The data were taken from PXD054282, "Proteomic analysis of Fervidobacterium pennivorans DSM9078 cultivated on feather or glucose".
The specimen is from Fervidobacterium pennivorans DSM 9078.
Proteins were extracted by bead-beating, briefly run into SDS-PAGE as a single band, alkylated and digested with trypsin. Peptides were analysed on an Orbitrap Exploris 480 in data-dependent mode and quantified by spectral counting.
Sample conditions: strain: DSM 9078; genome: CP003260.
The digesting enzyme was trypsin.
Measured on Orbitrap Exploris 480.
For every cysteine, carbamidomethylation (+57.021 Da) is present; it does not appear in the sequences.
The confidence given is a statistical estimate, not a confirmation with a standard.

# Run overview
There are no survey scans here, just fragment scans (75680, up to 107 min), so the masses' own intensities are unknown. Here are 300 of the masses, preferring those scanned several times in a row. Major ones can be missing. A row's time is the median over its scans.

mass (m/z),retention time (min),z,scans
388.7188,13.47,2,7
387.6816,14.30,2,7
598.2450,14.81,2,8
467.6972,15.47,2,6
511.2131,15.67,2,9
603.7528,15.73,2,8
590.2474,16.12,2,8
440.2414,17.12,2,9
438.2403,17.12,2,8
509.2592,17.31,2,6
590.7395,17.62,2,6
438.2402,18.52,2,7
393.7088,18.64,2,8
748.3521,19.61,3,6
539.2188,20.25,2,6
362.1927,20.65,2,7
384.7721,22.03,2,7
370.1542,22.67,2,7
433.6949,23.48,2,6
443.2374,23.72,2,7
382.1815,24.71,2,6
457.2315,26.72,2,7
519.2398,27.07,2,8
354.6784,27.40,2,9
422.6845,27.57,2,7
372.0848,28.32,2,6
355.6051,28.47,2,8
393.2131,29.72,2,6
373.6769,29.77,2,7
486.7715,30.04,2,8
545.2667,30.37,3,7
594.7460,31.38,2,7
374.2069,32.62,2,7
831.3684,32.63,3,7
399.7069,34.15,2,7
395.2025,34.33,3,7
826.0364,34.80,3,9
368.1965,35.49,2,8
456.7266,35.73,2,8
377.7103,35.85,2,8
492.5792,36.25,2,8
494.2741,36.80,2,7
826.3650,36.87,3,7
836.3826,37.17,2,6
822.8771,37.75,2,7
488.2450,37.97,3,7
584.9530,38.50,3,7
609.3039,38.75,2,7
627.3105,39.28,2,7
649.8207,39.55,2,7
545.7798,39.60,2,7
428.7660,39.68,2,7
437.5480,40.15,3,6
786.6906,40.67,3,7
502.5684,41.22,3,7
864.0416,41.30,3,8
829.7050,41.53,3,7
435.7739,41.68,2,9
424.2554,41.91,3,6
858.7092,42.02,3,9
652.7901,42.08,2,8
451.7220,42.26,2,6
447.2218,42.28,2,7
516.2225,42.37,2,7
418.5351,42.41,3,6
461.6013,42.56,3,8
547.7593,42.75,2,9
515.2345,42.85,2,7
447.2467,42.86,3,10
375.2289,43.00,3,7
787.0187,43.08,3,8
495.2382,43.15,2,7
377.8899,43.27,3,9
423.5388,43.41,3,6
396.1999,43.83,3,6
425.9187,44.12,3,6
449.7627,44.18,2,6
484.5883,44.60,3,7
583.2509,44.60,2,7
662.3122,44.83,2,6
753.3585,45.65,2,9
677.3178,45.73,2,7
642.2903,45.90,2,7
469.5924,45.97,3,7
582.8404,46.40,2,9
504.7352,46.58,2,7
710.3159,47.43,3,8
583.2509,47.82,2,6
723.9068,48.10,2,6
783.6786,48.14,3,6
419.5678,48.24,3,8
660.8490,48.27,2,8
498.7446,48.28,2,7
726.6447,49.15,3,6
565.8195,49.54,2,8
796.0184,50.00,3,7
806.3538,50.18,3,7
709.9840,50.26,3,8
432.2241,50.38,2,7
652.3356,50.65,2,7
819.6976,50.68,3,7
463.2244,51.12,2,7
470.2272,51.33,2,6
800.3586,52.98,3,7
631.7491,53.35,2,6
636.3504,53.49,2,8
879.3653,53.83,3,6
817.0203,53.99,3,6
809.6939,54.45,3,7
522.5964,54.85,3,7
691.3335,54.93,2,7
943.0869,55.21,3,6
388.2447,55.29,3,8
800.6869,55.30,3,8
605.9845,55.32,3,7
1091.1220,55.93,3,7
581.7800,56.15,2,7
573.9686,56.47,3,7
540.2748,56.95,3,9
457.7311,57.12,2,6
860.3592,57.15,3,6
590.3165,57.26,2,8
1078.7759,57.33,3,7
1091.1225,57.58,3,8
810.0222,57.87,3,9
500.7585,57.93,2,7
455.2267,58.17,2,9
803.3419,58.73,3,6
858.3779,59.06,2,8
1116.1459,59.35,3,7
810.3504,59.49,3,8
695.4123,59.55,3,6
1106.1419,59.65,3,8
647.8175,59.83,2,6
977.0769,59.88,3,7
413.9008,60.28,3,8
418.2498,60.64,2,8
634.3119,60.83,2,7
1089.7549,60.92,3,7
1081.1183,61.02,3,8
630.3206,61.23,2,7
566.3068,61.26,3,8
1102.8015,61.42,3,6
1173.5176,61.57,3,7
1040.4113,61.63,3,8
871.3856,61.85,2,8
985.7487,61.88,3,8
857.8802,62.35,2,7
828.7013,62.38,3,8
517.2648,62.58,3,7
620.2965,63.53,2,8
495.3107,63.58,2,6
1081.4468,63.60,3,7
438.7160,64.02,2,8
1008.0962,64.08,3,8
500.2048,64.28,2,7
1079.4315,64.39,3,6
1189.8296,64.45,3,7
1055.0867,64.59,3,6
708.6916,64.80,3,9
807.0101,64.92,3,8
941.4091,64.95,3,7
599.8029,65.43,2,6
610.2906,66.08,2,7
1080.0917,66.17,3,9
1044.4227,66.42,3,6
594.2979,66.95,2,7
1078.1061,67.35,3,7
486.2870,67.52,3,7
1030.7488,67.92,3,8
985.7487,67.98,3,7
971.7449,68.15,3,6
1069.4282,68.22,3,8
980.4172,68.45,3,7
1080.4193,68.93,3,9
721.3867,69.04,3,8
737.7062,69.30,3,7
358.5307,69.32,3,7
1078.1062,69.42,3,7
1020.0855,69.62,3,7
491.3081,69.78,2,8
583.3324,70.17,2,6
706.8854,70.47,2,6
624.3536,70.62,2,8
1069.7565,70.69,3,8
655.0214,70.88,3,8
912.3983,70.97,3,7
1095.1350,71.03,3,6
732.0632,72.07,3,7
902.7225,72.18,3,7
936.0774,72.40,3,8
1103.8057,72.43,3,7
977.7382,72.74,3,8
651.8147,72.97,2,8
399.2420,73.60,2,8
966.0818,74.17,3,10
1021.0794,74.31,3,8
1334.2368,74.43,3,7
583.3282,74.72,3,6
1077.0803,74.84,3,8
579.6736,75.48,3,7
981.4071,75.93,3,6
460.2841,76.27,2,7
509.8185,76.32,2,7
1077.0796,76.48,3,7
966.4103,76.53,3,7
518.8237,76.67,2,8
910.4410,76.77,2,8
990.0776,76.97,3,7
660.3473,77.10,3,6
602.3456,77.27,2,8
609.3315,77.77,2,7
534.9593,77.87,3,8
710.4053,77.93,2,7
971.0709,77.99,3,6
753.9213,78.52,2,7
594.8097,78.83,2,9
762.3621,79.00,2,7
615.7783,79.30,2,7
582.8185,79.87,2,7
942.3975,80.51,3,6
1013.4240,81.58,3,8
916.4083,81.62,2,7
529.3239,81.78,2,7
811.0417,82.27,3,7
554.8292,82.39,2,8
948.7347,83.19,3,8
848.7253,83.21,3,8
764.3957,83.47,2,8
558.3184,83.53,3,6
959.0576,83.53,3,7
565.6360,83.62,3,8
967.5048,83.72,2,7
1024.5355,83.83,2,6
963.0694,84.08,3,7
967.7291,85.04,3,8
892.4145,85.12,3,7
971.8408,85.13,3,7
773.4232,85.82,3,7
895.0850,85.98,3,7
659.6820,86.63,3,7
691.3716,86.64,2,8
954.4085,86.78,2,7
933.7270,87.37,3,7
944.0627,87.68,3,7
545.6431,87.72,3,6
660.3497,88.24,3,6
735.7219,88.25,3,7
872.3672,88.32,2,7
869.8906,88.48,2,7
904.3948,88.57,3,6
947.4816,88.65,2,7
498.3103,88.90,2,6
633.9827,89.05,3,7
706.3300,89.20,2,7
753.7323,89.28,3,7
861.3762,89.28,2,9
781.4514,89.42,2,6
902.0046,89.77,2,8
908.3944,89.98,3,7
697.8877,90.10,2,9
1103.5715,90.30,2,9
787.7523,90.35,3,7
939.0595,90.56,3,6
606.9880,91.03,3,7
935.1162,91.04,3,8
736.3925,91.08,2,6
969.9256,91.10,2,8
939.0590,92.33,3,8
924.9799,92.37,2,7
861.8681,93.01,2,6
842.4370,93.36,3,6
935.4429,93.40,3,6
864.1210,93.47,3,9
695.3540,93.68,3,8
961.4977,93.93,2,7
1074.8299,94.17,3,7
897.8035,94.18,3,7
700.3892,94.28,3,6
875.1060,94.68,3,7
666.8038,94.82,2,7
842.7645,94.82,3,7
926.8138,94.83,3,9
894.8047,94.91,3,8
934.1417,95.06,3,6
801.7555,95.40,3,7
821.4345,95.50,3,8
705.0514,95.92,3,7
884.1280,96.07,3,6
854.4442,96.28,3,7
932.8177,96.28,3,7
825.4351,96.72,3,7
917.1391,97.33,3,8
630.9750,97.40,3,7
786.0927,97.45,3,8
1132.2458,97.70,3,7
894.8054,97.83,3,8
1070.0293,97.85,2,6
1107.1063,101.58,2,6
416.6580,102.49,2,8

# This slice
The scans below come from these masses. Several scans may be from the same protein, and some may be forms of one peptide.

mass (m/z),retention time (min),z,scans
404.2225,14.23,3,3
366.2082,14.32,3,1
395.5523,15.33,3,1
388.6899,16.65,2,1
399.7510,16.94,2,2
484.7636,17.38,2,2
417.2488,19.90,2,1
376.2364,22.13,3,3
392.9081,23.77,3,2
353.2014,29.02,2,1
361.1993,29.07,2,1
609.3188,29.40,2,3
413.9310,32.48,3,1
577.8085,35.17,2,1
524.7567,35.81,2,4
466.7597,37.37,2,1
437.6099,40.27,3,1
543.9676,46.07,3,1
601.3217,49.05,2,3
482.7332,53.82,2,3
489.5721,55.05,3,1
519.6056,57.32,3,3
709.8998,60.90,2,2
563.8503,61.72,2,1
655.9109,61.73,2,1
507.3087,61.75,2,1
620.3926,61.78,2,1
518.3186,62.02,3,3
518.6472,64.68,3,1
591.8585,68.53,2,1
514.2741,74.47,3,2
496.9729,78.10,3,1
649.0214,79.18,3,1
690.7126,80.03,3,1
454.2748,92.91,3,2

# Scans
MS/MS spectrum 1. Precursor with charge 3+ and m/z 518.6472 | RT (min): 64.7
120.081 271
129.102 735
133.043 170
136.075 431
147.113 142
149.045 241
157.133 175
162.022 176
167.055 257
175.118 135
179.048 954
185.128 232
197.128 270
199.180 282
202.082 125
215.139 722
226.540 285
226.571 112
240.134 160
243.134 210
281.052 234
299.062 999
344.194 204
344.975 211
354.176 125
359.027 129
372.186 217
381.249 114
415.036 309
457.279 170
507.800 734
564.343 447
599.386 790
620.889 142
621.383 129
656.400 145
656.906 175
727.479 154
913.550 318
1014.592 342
Peak annotations: y1 = 175.12; y5 = 599.39; y6 = 727.48; y8 = 913.55; y8++ = 457.28; y9 = 1014.59; y9++ = 507.80; y10++ = 564.34; y11++ = 620.89; y12++ = 656.40; b2 = 243.13; a2 = 215.14; y12++ M+1 = 656.91
Ranked matches:
* ELALITGQ[Deamidated]KPLITR (95%)
Protein: Large ribosomal subunit protein uL5 (rplE, H9UD85)

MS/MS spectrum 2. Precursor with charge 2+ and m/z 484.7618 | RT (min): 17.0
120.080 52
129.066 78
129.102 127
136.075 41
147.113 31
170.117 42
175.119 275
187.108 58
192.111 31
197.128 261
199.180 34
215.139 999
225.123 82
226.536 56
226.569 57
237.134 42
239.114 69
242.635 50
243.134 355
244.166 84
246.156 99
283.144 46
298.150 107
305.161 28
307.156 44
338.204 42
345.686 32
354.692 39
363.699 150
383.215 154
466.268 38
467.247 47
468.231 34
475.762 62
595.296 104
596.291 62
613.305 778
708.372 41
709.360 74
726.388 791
Peak annotations: y1 = 175.12; y2 = 246.16; y3 = 383.22; y4++ = 242.64; y5 = 613.31; y5++ = 307.16; y6 = 726.39; y6++ = 363.70; b2 = 243.13; y5-H2O = 595.30; y5-H2O++ = 298.15; y6-H2O = 708.37; y6-NH3 = 709.36; y6-H2O++ = 354.69; b2-H2O = 225.12; b3-H2O = 338.20; b4-H2O = 467.25; a2 = 215.14; int. TH = 239.11
Ranked matches:
* EIIETHAR (99%)
Protein: Large ribosomal subunit protein uL5 (rplE, H9UD85)

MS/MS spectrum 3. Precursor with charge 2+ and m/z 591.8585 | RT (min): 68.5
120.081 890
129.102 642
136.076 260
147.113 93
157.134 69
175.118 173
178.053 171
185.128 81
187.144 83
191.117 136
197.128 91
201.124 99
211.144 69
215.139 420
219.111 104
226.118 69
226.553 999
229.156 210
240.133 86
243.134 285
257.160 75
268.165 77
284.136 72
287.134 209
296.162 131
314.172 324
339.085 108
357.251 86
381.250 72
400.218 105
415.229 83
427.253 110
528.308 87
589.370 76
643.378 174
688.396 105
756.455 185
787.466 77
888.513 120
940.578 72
Peak annotations: y2 = 229.16; y3 = 357.25; y6 = 643.38; y7 = 756.46; y9 = 940.58; b2 = 243.13; b3 = 314.17; b4 = 427.25; y2-H2O = 211.14; b3-H2O = 296.16; a2 = 215.14; int. TGQ = 287.13; int. ITGQ = 400.22; int. TGQK = 415.23
Ranked matches:
* ELALITGQKPL (99%)
Protein: Large ribosomal subunit protein uL5 (rplE, H9UD85)

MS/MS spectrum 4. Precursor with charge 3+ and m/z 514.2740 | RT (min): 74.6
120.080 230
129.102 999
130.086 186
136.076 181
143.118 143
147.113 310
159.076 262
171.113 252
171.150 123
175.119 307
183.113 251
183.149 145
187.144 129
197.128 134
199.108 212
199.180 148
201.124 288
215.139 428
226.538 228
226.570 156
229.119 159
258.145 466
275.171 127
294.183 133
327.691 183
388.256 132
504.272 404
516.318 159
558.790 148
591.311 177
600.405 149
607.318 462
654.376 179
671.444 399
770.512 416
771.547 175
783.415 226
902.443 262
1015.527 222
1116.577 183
Peak annotations: y1 = 147.11; y7 = 902.44; y8 = 1015.53; y9 = 1116.58; y9++ = 558.79; y10++ = 607.32; b2 = 229.12; y1-H2O = 129.10; y1-NH3 = 130.09; a2 = 201.12; F immonium = 120.08; Y immonium = 136.08
Ranked matches:
* EVVPTLMKEFGYK (99%)
Protein: Large ribosomal subunit protein uL5 (rplE, H9UD85)

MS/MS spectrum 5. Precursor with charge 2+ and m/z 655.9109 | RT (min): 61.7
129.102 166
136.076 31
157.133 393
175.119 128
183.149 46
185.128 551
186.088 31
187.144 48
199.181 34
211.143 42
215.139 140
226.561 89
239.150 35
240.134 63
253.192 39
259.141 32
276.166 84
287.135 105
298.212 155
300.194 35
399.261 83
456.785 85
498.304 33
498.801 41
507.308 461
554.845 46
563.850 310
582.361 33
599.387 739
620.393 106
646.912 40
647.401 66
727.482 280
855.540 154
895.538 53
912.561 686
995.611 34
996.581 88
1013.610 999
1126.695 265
Relative to scan 1, the neutral mass is about 243.11 Da lighter. The peaks in common include scan 1's y1, y5 and y6.
Peak annotations: y1 = 175.12; y2 = 276.17; y5 = 599.39; y6 = 727.48; y7 = 855.54; y8 = 912.56; y8++ = 456.79; y9 = 1013.61; y9++ = 507.31; y10 = 1126.70; y10++ = 563.85; y11++ = 620.39; b2 = 185.13; b3 = 298.21; b4 = 399.26; y2-NH3 = 259.14; y5-NH3 = 582.36; y8-NH3 = 895.54; y9-NH3 = 996.58; y9-H2O++ = 498.30; y10-H2O++ = 554.85; a2 = 157.13; parent-H2O++ = 646.91; parent-NH3++ = 647.40; int. PL-CO = 183.15; int. GQ = 186.09; int. IT-CO = 187.14; int. PL = 211.14; int. IT = 215.14; int. TGQ = 287.14; y9-H2O++ M+1 = 498.80
Ranked matches:
* ALITGQKPLITR (99%)
Protein: Large ribosomal subunit protein uL5 (rplE, H9UD85)

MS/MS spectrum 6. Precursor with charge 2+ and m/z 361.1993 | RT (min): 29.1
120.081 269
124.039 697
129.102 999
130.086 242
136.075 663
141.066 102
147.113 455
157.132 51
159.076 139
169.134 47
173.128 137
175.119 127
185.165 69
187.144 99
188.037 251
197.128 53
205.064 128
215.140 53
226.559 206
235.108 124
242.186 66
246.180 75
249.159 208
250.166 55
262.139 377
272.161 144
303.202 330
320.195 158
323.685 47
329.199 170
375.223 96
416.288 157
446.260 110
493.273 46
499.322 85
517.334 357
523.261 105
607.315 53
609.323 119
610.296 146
Peak annotations: y1 = 147.11; y2 = 246.18; y3 = 303.20; y4 = 416.29; y5 = 517.33; b2 = 205.06; y1-H2O = 129.10; y1-NH3 = 130.09; y5-H2O = 499.32; y5-H2O++ = 250.17; y6-H2O++ = 323.69; b2-CH4SO = 141.07; parent-CH4SO++ = 329.20; int. TIG = 272.16
Ranked matches:
* GM[Oxidation]TIGVK (99%)
Protein: Large ribosomal subunit protein uL5 (rplE, H9UD85)

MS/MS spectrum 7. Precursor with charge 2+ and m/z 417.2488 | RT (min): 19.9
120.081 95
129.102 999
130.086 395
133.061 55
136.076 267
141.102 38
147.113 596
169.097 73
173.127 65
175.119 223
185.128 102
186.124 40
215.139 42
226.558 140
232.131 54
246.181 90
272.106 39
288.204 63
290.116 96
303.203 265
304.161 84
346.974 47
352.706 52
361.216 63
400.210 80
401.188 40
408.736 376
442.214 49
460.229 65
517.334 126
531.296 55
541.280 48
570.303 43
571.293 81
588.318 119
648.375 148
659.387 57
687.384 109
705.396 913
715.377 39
Relative to scan 6, this peptide measures about 112.10 Da heavier. Recurring here: scan 6's y1, y2, y3 and y5.
Peak annotations: y1 = 147.11; y2 = 246.18; y3 = 303.20; y5 = 517.33; y6 = 648.38; y7 = 705.40; b2 = 186.12; b5 = 531.30; b6 = 588.32; b7 = 687.38; y1-H2O = 129.10; y1-NH3 = 130.09; b2-NH3 = 169.10; b4-NH3 = 401.19; b6-H2O = 570.30; b6-NH3 = 571.29; a7 = 659.39; parent-NH3++ = 408.74; int. TI = 215.14; int. GMT-H2O = 272.11; int. GMT = 290.12
Ranked matches:
* KGMTIGVK (99%)
Protein: Large ribosomal subunit protein uL5 (rplE, H9UD85)

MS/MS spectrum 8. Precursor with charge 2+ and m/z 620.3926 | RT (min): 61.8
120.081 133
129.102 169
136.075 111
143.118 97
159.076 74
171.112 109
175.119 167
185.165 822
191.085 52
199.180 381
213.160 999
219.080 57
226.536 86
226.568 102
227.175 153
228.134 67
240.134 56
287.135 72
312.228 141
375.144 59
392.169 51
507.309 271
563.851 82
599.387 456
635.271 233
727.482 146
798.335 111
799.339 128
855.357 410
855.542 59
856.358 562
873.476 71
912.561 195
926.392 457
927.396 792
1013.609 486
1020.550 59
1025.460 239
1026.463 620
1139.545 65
Relative to scan 5, the neutral mass is about 71.04 Da lighter. Recurring here: scan 5's y1, y5, y6, y7, y8, y9, y9++ and y10++. Moved by the same mass: that scan's b3 to 227.18 (b2 here).
Peak annotations: y1 = 175.12; y5 = 599.39; y6 = 727.48; y7 = 855.54; y8 = 912.56; y9 = 1013.61; y9++ = 507.31; y10++ = 563.85; b2 = 227.18; a2 = 199.18; int. TGQ = 287.14
Ranked matches:
* LITGQKPLITR (99%)
Protein: Large ribosomal subunit protein uL5 (rplE, H9UD85)

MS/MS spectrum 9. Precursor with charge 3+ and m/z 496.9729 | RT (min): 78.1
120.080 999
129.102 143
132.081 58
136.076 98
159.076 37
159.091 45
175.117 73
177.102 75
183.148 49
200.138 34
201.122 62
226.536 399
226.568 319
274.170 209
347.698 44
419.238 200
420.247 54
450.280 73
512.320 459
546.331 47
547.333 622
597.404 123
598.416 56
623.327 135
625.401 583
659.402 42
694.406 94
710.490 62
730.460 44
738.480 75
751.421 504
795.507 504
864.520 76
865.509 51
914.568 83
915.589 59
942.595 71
Peak annotations: y3 = 450.28; y4 = 547.33; y4++ = 274.17; y5 = 694.41; y6 = 751.42; y7 = 864.52; b4 = 512.32; b5 = 625.40; b6 = 738.48; b7 = 795.51; y1-H2O = 129.10; a5 = 597.40; a6 = 710.49; F immonium = 120.08
Ranked matches:
* RLLELLGFPFRK (99%)
Protein: Large ribosomal subunit protein uL5 (rplE, H9UD85)

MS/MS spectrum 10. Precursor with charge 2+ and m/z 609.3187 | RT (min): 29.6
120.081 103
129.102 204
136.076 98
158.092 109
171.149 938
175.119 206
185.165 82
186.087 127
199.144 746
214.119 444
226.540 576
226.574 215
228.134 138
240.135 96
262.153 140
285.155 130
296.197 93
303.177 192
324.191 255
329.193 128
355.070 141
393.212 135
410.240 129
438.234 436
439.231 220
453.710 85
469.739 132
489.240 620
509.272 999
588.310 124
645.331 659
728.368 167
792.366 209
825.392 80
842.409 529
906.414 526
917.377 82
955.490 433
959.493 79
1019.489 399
Peak annotations: y1 = 175.12; y3 = 303.18; y5 = 489.24; y6 = 588.31; y7 = 645.33; y8 = 792.37; y9 = 906.41; y9++ = 453.71; y10 = 1019.49; b2 = 199.14; y1-NH3 = 158.09; y8-CH4SO = 728.37; y9-CH4SO = 842.41; y10-CH4SO = 955.49; a2 = 171.15; int. GVG = 214.12; int. IN = 228.13
Ranked matches:
* VVINM[Oxidation]GVGEGAR (99%)
Protein: Large ribosomal subunit protein uL5 (rplE, H9UD85)

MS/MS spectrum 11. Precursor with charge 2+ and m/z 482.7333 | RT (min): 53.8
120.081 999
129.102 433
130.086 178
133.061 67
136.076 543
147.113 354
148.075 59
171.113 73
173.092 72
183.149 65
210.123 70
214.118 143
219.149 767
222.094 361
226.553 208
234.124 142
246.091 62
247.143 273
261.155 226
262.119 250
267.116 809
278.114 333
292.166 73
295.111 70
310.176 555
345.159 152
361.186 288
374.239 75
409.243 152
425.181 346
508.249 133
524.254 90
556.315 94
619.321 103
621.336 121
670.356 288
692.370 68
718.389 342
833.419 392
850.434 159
Peak annotations: y1 = 147.11; y2 = 310.18; y3 = 409.24; y4 = 556.32; y5 = 670.36; y6 = 833.42; b2 = 295.11; y1-H2O = 129.10; y1-NH3 = 130.09; y2-H2O = 292.17; a2 = 267.12; int. FV-CO = 219.15; int. NF-CO = 234.12; int. FV = 247.14; int. NF = 262.12; int. YN = 278.11; int. YNF = 425.18; int. YNFV = 524.25; F immonium = 120.08; Y immonium = 136.08
Ranked matches:
* MYNFVYK (99%)
Protein: Large ribosomal subunit protein uL5 (rplE, H9UD85)
Probable second peptide in the scan: IGTALFGER (2+, m/z 482.27): b2 = 171.11; y3 = 361.19; y4 = 508.25; y5 = 621.34; y6 = 692.37

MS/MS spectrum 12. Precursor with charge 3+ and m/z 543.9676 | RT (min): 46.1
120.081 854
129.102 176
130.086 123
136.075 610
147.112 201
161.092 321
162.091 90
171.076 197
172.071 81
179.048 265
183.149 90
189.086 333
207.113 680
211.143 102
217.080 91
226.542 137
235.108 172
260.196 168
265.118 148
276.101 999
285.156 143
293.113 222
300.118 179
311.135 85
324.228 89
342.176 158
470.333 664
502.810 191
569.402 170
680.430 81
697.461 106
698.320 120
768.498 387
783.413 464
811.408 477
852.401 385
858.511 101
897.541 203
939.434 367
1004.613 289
Peak annotations: y1 = 147.11; y2 = 260.20; y8 = 1004.61; y8++ = 502.81; b2 = 235.11; y1-H2O = 129.10; y1-NH3 = 130.09; a2 = 207.11; Y immonium = 136.08
Ranked matches:
* AYEYVPLKDKYLK (90%)
Protein: Large ribosomal subunit protein uL5 (rplE, H9UD85)

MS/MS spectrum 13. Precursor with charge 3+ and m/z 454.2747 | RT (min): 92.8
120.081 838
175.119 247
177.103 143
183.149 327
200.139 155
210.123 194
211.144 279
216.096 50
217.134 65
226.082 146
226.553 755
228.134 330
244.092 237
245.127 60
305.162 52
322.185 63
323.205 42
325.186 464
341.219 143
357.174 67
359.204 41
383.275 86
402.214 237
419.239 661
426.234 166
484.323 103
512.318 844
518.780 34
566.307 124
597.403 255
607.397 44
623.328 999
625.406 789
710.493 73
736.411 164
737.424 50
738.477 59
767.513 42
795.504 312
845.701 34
Against scan 9, the neutral mass is about 128.09 Da lighter. Shared peaks include that scan's b4, b5 and b7. Shifted by that mass, divided by the ion's charge: that scan's y3 to 322.19 (y2 here), y4 to 419.24 (y3 here), y4++ to 210.12 (y3++ here), y5 to 566.31 (y4 here), y6 to 623.33 (y5 here).
Peak annotations: y1 = 175.12; y2 = 322.19; y3 = 419.24; y3++ = 210.12; y4 = 566.31; y5 = 623.33; y6 = 736.41; b3 = 383.28; b4 = 512.32; b5 = 625.41; b7 = 795.50; y2-NH3 = 305.16; y3-NH3 = 402.21; a4 = 484.32; a5 = 597.40; a7 = 767.51; int. FP-CO = 217.13; int. FP = 245.13; F immonium = 120.08
Ranked matches:
* RLLELLGFPFR (99%)
Protein: Large ribosomal subunit protein uL5 (rplE, H9UD85)

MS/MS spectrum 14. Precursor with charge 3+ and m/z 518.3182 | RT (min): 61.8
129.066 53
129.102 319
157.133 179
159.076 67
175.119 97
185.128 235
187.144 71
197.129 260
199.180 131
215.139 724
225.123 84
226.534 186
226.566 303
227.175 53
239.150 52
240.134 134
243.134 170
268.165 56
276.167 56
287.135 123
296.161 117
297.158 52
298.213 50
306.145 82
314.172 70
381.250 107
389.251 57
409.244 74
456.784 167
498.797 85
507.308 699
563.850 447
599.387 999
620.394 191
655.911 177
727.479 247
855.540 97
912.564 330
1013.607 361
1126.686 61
Relative to scan 1, this peptide measures about 0.99 Da lighter. Recurring here: scan 1's b2, y1, y5 and y6. Shifted by that mass, divided by the ion's charge: that scan's y8 to 912.56, y8++ to 456.78, y9 to 1013.61, y9++ to 507.31, y10++ to 563.85.
Peak annotations: y1 = 175.12; y2 = 276.17; y3 = 389.25; y5 = 599.39; y6 = 727.48; y7 = 855.54; y8 = 912.56; y8++ = 456.78; y9 = 1013.61; y9++ = 507.31; y10 = 1126.69; y10++ = 563.85; y11++ = 620.39; y12++ = 655.91; b2 = 243.13; b3 = 314.17; y9-NH3++ = 498.80; b2-H2O = 225.12; b3-H2O = 296.16; b4-H2O = 409.24; a2 = 215.14; int. LA-CO = 157.13; int. TG = 159.08; int. LA = 185.13; int. LI-CO = 199.18; int. LI = 227.18; int. TGQ = 287.14; int. LAL = 298.21
Ranked matches:
* ELALITGQKPLITR (99%)
Protein: Large ribosomal subunit protein uL5 (rplE, H9UD85)

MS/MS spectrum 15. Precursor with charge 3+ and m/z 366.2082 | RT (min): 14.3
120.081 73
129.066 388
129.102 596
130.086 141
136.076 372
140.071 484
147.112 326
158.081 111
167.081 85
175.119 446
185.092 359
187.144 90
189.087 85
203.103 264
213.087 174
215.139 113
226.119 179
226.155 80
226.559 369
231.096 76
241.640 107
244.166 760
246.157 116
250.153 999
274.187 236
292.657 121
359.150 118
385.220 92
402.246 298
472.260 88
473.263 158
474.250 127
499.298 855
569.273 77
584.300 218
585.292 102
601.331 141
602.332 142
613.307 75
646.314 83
Peak annotations: y1 = 175.12; y2 = 246.16; y5 = 613.31
Ranked matches:
* KEIIETHAR (35%)
Protein: Large ribosomal subunit protein uL5 (rplE, H9UD85), if the peptide is right

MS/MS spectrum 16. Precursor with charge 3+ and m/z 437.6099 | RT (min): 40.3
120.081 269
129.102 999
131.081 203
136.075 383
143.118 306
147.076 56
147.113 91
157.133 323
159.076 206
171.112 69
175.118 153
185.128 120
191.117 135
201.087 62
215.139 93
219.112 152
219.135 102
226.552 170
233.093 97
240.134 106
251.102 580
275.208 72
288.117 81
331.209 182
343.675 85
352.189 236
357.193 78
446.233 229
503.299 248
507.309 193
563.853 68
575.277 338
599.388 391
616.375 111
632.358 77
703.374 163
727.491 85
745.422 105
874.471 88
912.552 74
Same neutral mass as scan 5, at another charge, but 21 min earlier. Shared peaks include that scan's b2, y1, y5, y6, y8, y9++ and y10++.
Peak annotations: y1 = 175.12; y5 = 599.39; y6 = 727.49; y8 = 912.55; y9++ = 507.31; y10++ = 563.85; b2 = 185.13; a2 = 157.13
Ranked matches:
* ALITGQKPLITR (99%)
Protein: Large ribosomal subunit protein uL5 (rplE, H9UD85)

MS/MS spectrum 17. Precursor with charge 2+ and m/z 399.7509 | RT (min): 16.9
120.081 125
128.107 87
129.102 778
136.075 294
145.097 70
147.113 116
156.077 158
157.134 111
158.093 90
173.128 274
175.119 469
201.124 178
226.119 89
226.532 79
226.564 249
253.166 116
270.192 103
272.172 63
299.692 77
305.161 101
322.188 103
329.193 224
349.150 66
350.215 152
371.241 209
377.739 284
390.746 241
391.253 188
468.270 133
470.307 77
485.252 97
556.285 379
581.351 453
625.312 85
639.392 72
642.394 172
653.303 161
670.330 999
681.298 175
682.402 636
Peak annotations: y1 = 175.12; y2 = 272.17; y3 = 329.19; y5++ = 299.69; y6++ = 350.22; b2 = 201.12; b4 = 470.31; y1-NH3 = 158.09; y4-NH3 = 468.27; y5-NH3 = 581.35; y6-NH3 = 682.40; a2 = 173.13; parent-H2O++ = 390.75; int. TLR = 371.24
Ranked matches:
* VTLRGPR (99%)
Protein: Large ribosomal subunit protein uL5 (rplE, H9UD85)

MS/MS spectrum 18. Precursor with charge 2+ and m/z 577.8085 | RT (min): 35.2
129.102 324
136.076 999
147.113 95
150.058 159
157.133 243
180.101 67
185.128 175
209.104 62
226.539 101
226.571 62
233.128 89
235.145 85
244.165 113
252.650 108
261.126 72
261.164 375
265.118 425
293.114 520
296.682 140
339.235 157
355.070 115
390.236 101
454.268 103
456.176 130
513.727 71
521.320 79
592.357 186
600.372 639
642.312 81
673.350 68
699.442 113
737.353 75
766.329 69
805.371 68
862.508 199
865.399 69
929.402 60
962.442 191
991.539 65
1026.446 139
Peak annotations: y1 = 147.11; y3 = 390.24; y5 = 600.37; y6 = 699.44; y7 = 862.51; y8 = 991.54; b2 = 293.11; b3 = 456.18; y1-H2O = 129.10; a2 = 265.12; int. PLKD = 454.27; Y immonium = 136.08
Ranked matches:
* YEYVPLKDK (99%)
Protein: Large ribosomal subunit protein uL5 (rplE, H9UD85)

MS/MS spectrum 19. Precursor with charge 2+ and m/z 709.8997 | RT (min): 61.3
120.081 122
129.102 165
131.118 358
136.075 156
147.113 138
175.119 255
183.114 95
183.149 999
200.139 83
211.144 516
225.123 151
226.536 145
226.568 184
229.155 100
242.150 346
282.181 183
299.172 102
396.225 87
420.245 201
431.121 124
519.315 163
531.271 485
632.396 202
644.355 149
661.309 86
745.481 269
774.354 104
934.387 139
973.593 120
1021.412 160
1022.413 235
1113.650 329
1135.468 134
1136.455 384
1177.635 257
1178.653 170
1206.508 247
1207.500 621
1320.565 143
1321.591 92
Peak annotations: y1 = 147.11; y4 = 420.25; y5 = 519.32; y6 = 632.40; y7 = 745.48; y9 = 973.59; b2 = 242.15; b3 = 299.17; y1-H2O = 129.10; y2-H2O = 200.14; y11-CH4SO = 1113.65; y12-H2O++ = 644.36; b2-NH3 = 225.12
Ranked matches:
* IQGM[Oxidation]DIIIVTTAK (99%)
Protein: Large ribosomal subunit protein uL5 (rplE, H9UD85)

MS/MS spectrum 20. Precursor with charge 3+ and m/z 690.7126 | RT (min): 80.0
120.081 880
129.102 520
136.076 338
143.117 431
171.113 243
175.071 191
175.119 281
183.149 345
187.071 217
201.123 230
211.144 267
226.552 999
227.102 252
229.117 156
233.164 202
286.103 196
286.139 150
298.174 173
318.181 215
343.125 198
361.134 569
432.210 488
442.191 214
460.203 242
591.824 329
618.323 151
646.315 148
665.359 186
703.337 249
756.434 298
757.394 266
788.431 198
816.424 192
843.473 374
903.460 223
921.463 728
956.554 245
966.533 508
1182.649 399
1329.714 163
Peak annotations: y1 = 175.12; y6 = 756.43; y7 = 843.47; y8 = 956.55; y10 = 1182.65; y10++ = 591.82; y11 = 1329.71; y11++ = 665.36; b2 = 171.11; a2 = 143.12; int. ISP = 298.17; F immonium = 120.08
Ranked matches:
* GLTEQLVFPEISPDQIKR (90%)
Protein: Large ribosomal subunit protein uL5 (rplE, H9UD85)

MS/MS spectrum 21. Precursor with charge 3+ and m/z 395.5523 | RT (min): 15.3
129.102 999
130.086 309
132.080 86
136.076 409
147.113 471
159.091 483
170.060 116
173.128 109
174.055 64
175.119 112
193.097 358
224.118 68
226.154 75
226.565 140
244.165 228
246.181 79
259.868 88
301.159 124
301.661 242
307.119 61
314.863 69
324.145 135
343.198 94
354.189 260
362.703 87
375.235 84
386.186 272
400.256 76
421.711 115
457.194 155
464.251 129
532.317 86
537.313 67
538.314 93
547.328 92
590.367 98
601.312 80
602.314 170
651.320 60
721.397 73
Peak annotations: y1 = 147.11; y2 = 244.17; b7++ = 421.71; y1-H2O = 129.10; y1-NH3 = 130.09; y2-H2O = 226.15; a2 = 193.10; Y immonium = 136.08
Ranked matches:
* GYKNIHEVPK (65%)
Protein: Large ribosomal subunit protein uL5 (rplE, H9UD85), if the peptide is right

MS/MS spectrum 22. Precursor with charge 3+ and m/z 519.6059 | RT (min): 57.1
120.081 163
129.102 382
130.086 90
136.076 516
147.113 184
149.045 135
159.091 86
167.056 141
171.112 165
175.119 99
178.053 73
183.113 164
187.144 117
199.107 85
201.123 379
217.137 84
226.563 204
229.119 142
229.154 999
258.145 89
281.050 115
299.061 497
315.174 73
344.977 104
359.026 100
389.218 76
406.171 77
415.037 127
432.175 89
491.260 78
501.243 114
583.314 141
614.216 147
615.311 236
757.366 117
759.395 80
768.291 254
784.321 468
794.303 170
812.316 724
Relative to scan 4, the neutral mass is about 16.00 Da heavier. The peaks in common include that scan's b2 and y1. Moved by the same mass, divided by the ion's charge: that scan's y10++ to 615.31.
Peak annotations: y1 = 147.11; y10++ = 615.31; b2 = 229.12; y1-H2O = 129.10; y1-NH3 = 130.09; y10-CH4SO++ = 583.31; a2 = 201.12; F immonium = 120.08; Y immonium = 136.08
Ranked matches:
* EVVPTLM[Oxidation]KEFGYK (90%)
Protein: Large ribosomal subunit protein uL5 (rplE, H9UD85)

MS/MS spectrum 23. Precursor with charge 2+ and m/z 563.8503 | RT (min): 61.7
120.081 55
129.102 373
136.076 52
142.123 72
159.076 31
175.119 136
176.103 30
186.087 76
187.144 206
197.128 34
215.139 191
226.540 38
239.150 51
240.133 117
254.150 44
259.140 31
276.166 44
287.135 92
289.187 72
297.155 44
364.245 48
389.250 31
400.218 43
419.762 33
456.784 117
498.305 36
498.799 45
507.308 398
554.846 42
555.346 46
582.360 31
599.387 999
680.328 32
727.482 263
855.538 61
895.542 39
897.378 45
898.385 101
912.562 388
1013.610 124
Against scan 8, the neutral mass is about 113.08 Da lighter. Shared peaks include that scan's y1, y5, y6, y7, y8, y9 and y9++.
Peak annotations: y1 = 175.12; y2 = 276.17; y3 = 389.25; y5 = 599.39; y6 = 727.48; y6++ = 364.25; y7 = 855.54; y8 = 912.56; y8++ = 456.78; y9 = 1013.61; y9++ = 507.31; b2 = 215.14; b4 = 400.22; y2-NH3 = 259.14; y5-NH3 = 582.36; y7-NH3++ = 419.76; y8-NH3 = 895.54; y9-H2O++ = 498.31; y9-NH3++ = 498.80; b2-H2O = 197.13; b3-H2O = 254.15; a2 = 187.14; parent-H2O++ = 554.85; int. TG = 159.08; int. GQ = 186.09; int. TGQ = 287.14; parent-H2O++ M+1 = 555.35
Ranked matches:
* ITGQKPLITR (99%)
Protein: Large ribosomal subunit protein uL5 (rplE, H9UD85)

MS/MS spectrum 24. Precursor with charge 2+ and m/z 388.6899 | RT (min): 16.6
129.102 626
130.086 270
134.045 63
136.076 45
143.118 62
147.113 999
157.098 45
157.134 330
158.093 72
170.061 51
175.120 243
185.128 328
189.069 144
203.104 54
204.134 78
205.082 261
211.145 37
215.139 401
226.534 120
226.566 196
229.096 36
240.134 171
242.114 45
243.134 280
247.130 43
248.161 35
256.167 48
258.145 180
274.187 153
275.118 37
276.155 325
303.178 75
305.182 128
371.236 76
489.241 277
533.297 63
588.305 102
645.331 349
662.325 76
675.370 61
Against scan 10, the neutral mass is about 441.26 Da lighter. The peaks in common include scan 10's y1, y3, y5, y6 and y7.
Peak annotations: y1 = 175.12; y3 = 303.18; y5 = 489.24; y6 = 588.31; y7 = 645.33; b2 = 189.07; y1-NH3 = 158.09
Ranked matches:
* MGVGEGAR (99%)
Protein: Large ribosomal subunit protein uL5 (rplE, H9UD85)

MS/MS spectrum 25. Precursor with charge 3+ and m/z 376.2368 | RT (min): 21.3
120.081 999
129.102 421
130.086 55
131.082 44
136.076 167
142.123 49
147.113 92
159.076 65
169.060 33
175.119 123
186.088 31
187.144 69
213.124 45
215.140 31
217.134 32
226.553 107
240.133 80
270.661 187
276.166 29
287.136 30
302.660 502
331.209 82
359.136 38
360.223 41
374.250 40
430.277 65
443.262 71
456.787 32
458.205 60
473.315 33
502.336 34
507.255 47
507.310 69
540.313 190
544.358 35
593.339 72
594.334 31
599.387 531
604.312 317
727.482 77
Same neutral mass as scan 23, in a different charge state, but 40 min earlier. Recurring here: scan 23's b2, y1, y2, y5, y6, y8++ and y9++.
Peak annotations: y1 = 175.12; y2 = 276.17; y4 = 502.34; y5 = 599.39; y6 = 727.48; y8++ = 456.79; y9++ = 507.31; b2 = 215.14; a2 = 187.14
Ranked matches:
* ITGQKPLITR (99%)
Protein: Large ribosomal subunit protein uL5 (rplE, H9UD85)

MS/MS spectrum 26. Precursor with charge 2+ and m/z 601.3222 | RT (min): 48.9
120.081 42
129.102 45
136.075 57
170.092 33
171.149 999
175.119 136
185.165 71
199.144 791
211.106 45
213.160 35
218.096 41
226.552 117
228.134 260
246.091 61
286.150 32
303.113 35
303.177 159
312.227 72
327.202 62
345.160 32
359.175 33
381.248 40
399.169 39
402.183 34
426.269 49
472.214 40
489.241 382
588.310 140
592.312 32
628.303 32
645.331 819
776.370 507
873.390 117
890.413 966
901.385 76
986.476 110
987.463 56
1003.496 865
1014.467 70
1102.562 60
Against scan 10, this peptide measures about 15.99 Da lighter. Recurring here: scan 10's b2, y1, y3, y5, y6 and y7. Shifted by that mass: scan 10's y8 to 776.37, y9 to 890.41, y10 to 1003.50.
Peak annotations: y1 = 175.12; y3 = 303.18; y5 = 489.24; y6 = 588.31; y7 = 645.33; y8 = 776.37; y9 = 890.41; y10 = 1003.50; y11 = 1102.56; b2 = 199.14; b3 = 312.23; b4 = 426.27; y3-NH3 = 286.15; y5-NH3 = 472.21; y7-NH3 = 628.30; y9-NH3 = 873.39; y10-NH3 = 986.48; a2 = 171.15; parent-H2O++ = 592.31; int. VI-CO = 185.17; int. VI = 213.16; int. NM-CO = 218.10; int. IN = 228.13; int. NM = 246.09; int. NMG = 303.11; int. VIN = 327.20; int. MGVG = 345.16; int. INM = 359.18; int. NMGV = 402.18
Ranked matches:
* VVINMGVGEGAR (99%)
Protein: Large ribosomal subunit protein uL5 (rplE, H9UD85)

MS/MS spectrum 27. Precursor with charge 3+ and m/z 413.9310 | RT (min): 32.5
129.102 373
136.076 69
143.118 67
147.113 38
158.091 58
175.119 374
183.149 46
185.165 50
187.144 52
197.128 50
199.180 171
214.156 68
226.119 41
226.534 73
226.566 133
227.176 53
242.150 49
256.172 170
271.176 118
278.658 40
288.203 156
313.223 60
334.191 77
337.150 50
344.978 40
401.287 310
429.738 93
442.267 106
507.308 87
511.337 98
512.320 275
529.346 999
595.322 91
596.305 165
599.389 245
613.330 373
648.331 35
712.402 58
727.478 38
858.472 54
Same neutral mass as scan 8, at another charge, but 29 min earlier. Shared peaks include scan 8's b2, y1, y5, y6 and y9++.
Peak annotations: y1 = 175.12; y5 = 599.39; y6 = 727.48; y9++ = 507.31; b2 = 227.18; y1-NH3 = 158.09; a2 = 199.18
Ranked matches:
* LITGQKPLITR (65%)
Protein: Large ribosomal subunit protein uL5 (rplE, H9UD85), if the peptide is right

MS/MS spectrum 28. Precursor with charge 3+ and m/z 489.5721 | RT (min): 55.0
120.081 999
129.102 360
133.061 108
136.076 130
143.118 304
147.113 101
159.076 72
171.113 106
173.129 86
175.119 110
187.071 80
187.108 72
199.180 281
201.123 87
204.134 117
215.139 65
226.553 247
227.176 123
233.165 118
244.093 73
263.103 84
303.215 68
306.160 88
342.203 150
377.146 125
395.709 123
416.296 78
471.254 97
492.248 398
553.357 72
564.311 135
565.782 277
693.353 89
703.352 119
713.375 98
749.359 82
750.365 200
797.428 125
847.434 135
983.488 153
Peak annotations: y1 = 147.11; y2 = 204.13; b2 = 263.10; b6 = 703.35; y1-H2O = 129.10; y2-NH3 = 187.11; b9-H2O = 983.49; b10-H2O++ = 565.78; F immonium = 120.08
Ranked matches:
* DFRGLNPNSFDGK (90%)
Protein: Large ribosomal subunit protein uL5 (rplE, H9UD85)

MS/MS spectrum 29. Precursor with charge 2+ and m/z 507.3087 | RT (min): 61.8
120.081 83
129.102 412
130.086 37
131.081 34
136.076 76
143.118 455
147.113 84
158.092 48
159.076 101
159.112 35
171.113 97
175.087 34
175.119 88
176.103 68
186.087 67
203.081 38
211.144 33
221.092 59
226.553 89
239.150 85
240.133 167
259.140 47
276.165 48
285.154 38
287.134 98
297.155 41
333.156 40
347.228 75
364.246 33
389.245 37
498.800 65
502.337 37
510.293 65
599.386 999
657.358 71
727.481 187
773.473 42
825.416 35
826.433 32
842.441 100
Against scan 23, the neutral mass is about 113.08 Da lighter. Recurring here: scan 23's y1, y2, y3, y5, y6 and y6++. Moved by the same mass: that scan's b4 to 287.13 (b3 here).
Peak annotations: y1 = 175.12; y2 = 276.17; y3 = 389.25; y4 = 502.34; y5 = 599.39; y6 = 727.48; y6++ = 364.25; b2 = 159.08; b3 = 287.13; y1-NH3 = 158.09; a2 = 131.08; a3 = 259.14; parent-NH3++ = 498.80; int. GQ = 186.09; int. PL = 211.14
Ranked matches:
* TGQKPLITR (99%)
Protein: Large ribosomal subunit protein uL5 (rplE, H9UD85)

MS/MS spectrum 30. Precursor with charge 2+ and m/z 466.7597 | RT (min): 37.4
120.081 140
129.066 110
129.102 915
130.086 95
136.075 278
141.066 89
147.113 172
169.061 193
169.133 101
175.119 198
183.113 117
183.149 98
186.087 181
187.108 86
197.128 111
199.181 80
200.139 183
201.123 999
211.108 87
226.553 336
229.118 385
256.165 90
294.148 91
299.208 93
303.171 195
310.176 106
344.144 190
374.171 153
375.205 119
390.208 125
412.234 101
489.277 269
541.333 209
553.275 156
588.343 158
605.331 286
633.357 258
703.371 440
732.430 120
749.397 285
Against scan 22, the neutral mass is about 624.29 Da lighter. Recurring here: scan 22's b2 and y1. Moved by the same mass, divided by the ion's charge: scan 22's y10++ to 303.17 (y5++ here).
Peak annotations: y1 = 147.11; y2 = 294.15; y5 = 605.33; y5++ = 303.17; b2 = 229.12; y1-H2O = 129.10; y1-NH3 = 130.09; y3-NH3 = 390.21; y5-CH4SO = 541.33; b2-H2O = 211.11; b3-H2O = 310.18; a2 = 201.12
Ranked matches:
* EVVPTLM[Oxidation]K (99%)
Protein: Large ribosomal subunit protein uL5 (rplE, H9UD85)
Probable second peptide in the scan: DLDVVTNR (2+, m/z 466.25): y1 = 175.12; b3 = 344.14; y4 = 489.28; y5 = 588.34; y6 = 703.37

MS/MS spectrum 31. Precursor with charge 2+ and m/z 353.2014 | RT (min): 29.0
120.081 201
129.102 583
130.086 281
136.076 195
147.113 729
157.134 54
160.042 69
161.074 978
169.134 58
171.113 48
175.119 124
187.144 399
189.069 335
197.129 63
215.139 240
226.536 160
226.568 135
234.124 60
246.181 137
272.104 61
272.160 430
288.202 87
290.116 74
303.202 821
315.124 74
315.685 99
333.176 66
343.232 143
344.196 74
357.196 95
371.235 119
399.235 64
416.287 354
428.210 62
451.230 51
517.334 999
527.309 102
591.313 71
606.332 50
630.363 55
Compared with scan 6, this peptide measures about 16.00 Da lighter. The peaks in common include that scan's y1, y2, y3, y4 and y5. Shifted by that mass: that scan's b2 to 189.07.
Peak annotations: y1 = 147.11; y2 = 246.18; y3 = 303.20; y4 = 416.29; y5 = 517.33; b2 = 189.07; b3 = 290.12; y1-H2O = 129.10; y1-NH3 = 130.09; y6-H2O = 630.36; y6-H2O++ = 315.69; b3-H2O = 272.10; a2 = 161.07; parent-H2O++ = 344.20; int. IG = 171.11; int. TI-CO = 187.14; int. TI-H2O = 197.13; int. TI = 215.14; int. TIG = 272.16
Ranked matches:
* GMTIGVK (99%)
Protein: Large ribosomal subunit protein uL5 (rplE, H9UD85)

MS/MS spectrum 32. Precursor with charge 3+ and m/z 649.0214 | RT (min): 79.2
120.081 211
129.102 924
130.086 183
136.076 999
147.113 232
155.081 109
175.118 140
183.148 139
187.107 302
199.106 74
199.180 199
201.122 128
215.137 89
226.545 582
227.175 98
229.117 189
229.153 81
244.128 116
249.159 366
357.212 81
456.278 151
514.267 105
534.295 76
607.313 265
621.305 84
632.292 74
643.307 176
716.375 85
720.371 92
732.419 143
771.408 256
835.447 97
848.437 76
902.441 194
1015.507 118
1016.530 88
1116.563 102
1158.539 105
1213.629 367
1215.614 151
Relative to scan 4, this peptide measures about 404.24 Da heavier. Recurring here: that scan's y1, y7, y9 and y10++.
Peak annotations: y1 = 147.11; y4 = 514.27; y5 = 643.31; y6 = 771.41; y7 = 902.44; y9 = 1116.56; y10 = 1213.63; y10++ = 607.31; b4 = 534.30; b6 = 732.42; y1-H2O = 129.10; y1-NH3 = 130.09; a2 = 249.16; int. PT = 199.11; int. EV-CO = 201.12; int. TL = 215.14; int. EV = 229.12; int. KEV = 357.21; int. KEVV = 456.28; F immonium = 120.08; Y immonium = 136.08
Ranked matches:
* YLKEVVPTLMKEFGYK (99%)
Protein: Large ribosomal subunit protein uL5 (rplE, H9UD85)

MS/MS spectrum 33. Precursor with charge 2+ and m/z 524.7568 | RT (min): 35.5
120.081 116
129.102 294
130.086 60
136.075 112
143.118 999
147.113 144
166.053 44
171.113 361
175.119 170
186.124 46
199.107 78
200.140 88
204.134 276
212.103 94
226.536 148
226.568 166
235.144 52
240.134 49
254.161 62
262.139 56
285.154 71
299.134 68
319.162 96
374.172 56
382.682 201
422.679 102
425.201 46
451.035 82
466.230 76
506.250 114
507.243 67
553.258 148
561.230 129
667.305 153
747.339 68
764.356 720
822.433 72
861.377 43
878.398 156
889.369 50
Relative to scan 28, the neutral mass is about 418.20 Da lighter. The peaks in common include that scan's y1 and y2. Moved by the same mass: scan 28's b6 to 285.15 (b3 here).
Peak annotations: y1 = 147.11; y2 = 204.13; y3 = 319.16; y4 = 466.23; y5 = 553.26; y6 = 667.31; y7 = 764.36; y7++ = 382.68; y8 = 878.40; b2 = 171.11; b3 = 285.15; y1-H2O = 129.10; y1-NH3 = 130.09; y2-H2O = 186.12; y7-NH3 = 747.34; y7-NH3++ = 374.17; y8-NH3 = 861.38; a2 = 143.12; int. NP = 212.10; int. PNS = 299.13; int. PNSFD = 561.23; F immonium = 120.08
Ranked matches:
* GLNPNSFDGK (99%)
Protein: Large ribosomal subunit protein uL5 (rplE, H9UD85)

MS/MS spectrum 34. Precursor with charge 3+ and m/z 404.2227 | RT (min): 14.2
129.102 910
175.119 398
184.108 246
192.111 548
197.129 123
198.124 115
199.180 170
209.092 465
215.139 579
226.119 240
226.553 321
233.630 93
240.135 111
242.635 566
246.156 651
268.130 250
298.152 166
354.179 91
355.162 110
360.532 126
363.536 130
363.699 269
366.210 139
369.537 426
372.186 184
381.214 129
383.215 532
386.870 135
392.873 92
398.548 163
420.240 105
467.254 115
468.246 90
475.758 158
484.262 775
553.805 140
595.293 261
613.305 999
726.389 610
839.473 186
Against scan 2, this peptide measures about 242.14 Da heavier. Recurring here: scan 2's y1, y2, y3, y4++, y5, y6 and y6++.
Peak annotations: y1 = 175.12; y2 = 246.16; y3 = 383.22; y3++ = 192.11; y4 = 484.26; y4++ = 242.64; y5 = 613.31; y6 = 726.39; y6++ = 363.70; y7 = 839.47; y7++ = 420.24; y9+++ = 366.21; b3 = 372.19; y4-H2O++ = 233.63; y5-H2O = 595.29; y5-H2O++ = 298.15; y8-H2O++ = 475.76; b2-NH3 = 226.12; b3-H2O = 354.18; b3-NH3 = 355.16; b4-NH3 = 468.25; parent-NH3+++ = 398.55
Ranked matches:
* NKEIIETHAR (99%)
Protein: Large ribosomal subunit protein uL5 (rplE, H9UD85)

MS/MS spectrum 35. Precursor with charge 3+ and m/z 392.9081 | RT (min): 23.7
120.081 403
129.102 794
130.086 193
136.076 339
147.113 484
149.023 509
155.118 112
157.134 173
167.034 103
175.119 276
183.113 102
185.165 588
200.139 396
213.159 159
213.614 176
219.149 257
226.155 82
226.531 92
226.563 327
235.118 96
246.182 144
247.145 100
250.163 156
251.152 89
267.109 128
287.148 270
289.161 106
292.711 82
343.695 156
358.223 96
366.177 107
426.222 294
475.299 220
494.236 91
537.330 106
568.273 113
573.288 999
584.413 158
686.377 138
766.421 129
Peak annotations: y1 = 147.11; y2 = 246.18; y5 = 584.41; y5++ = 292.71; y8++ = 475.30; b4 = 494.24; y1-H2O = 129.10; y1-NH3 = 130.09; a2 = 200.14
Ranked matches:
* NIHEVPKLVK (99%)
Protein: Large ribosomal subunit protein uL5 (rplE, H9UD85)

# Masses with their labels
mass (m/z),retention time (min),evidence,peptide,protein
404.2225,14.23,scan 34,NKEIIETHAR,rplE
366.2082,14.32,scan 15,KEIIETHAR (only a guess),"rplE, if the peptide is right"
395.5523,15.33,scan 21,GYKNIHEVPK (uncertain),"rplE, if the peptide is right"
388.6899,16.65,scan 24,MGVGEGAR,rplE
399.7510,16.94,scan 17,VTLRGPR,rplE
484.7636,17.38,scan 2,EIIETHAR,rplE
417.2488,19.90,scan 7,KGMTIGVK,rplE
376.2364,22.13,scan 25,ITGQKPLITR,rplE
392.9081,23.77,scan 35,NIHEVPKLVK,rplE
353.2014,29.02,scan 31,GMTIGVK,rplE
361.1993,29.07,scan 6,GM[Oxidation]TIGVK,rplE
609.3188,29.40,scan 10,VVINM[Oxidation]GVGEGAR,rplE
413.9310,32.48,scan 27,LITGQKPLITR (uncertain),"rplE, if the peptide is right"
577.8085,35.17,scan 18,YEYVPLKDK,rplE
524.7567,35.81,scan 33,GLNPNSFDGK,rplE
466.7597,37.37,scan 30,EVVPTLM[Oxidation]K,rplE
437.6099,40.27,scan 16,ALITGQKPLITR,rplE
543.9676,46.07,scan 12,AYEYVPLKDKYLK,rplE
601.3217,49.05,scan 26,VVINMGVGEGAR,rplE
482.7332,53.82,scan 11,MYNFVYK,rplE
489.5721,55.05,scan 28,DFRGLNPNSFDGK,rplE
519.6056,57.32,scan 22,EVVPTLM[Oxidation]KEFGYK,rplE
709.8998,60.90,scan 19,IQGM[Oxidation]DIIIVTTAK,rplE
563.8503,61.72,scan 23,ITGQKPLITR,rplE
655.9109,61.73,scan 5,ALITGQKPLITR,rplE
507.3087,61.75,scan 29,TGQKPLITR,rplE
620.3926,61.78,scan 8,LITGQKPLITR,rplE
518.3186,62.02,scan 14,ELALITGQKPLITR,rplE
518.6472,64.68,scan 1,ELALITGQ[Deamidated]KPLITR,rplE
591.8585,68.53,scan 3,ELALITGQKPL,rplE
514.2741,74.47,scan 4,EVVPTLMKEFGYK,rplE
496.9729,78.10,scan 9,RLLELLGFPFRK,rplE
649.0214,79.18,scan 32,YLKEVVPTLMKEFGYK,rplE
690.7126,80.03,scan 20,GLTEQLVFPEISPDQIKR,rplE
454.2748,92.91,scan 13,RLLELLGFPFR,rplE

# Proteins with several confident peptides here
- Scans 1, 2, 3, 4, 5, 6, 7, 8, 9, 10, 11, 12, 13, 14, 16, 17, 18, 19, 20, 22, 23, 24, 25, 26, 28, 29, 30, 31, 32, 33, 34 and 35: 26 peptides of Large ribosomal subunit protein uL5 (rplE, H9UD85). These scans cover residues 2-73, 85-106, 117-129, 135-165 and 172-183 of its 184 residues. Scans 15, 21 and 27 may belong here too.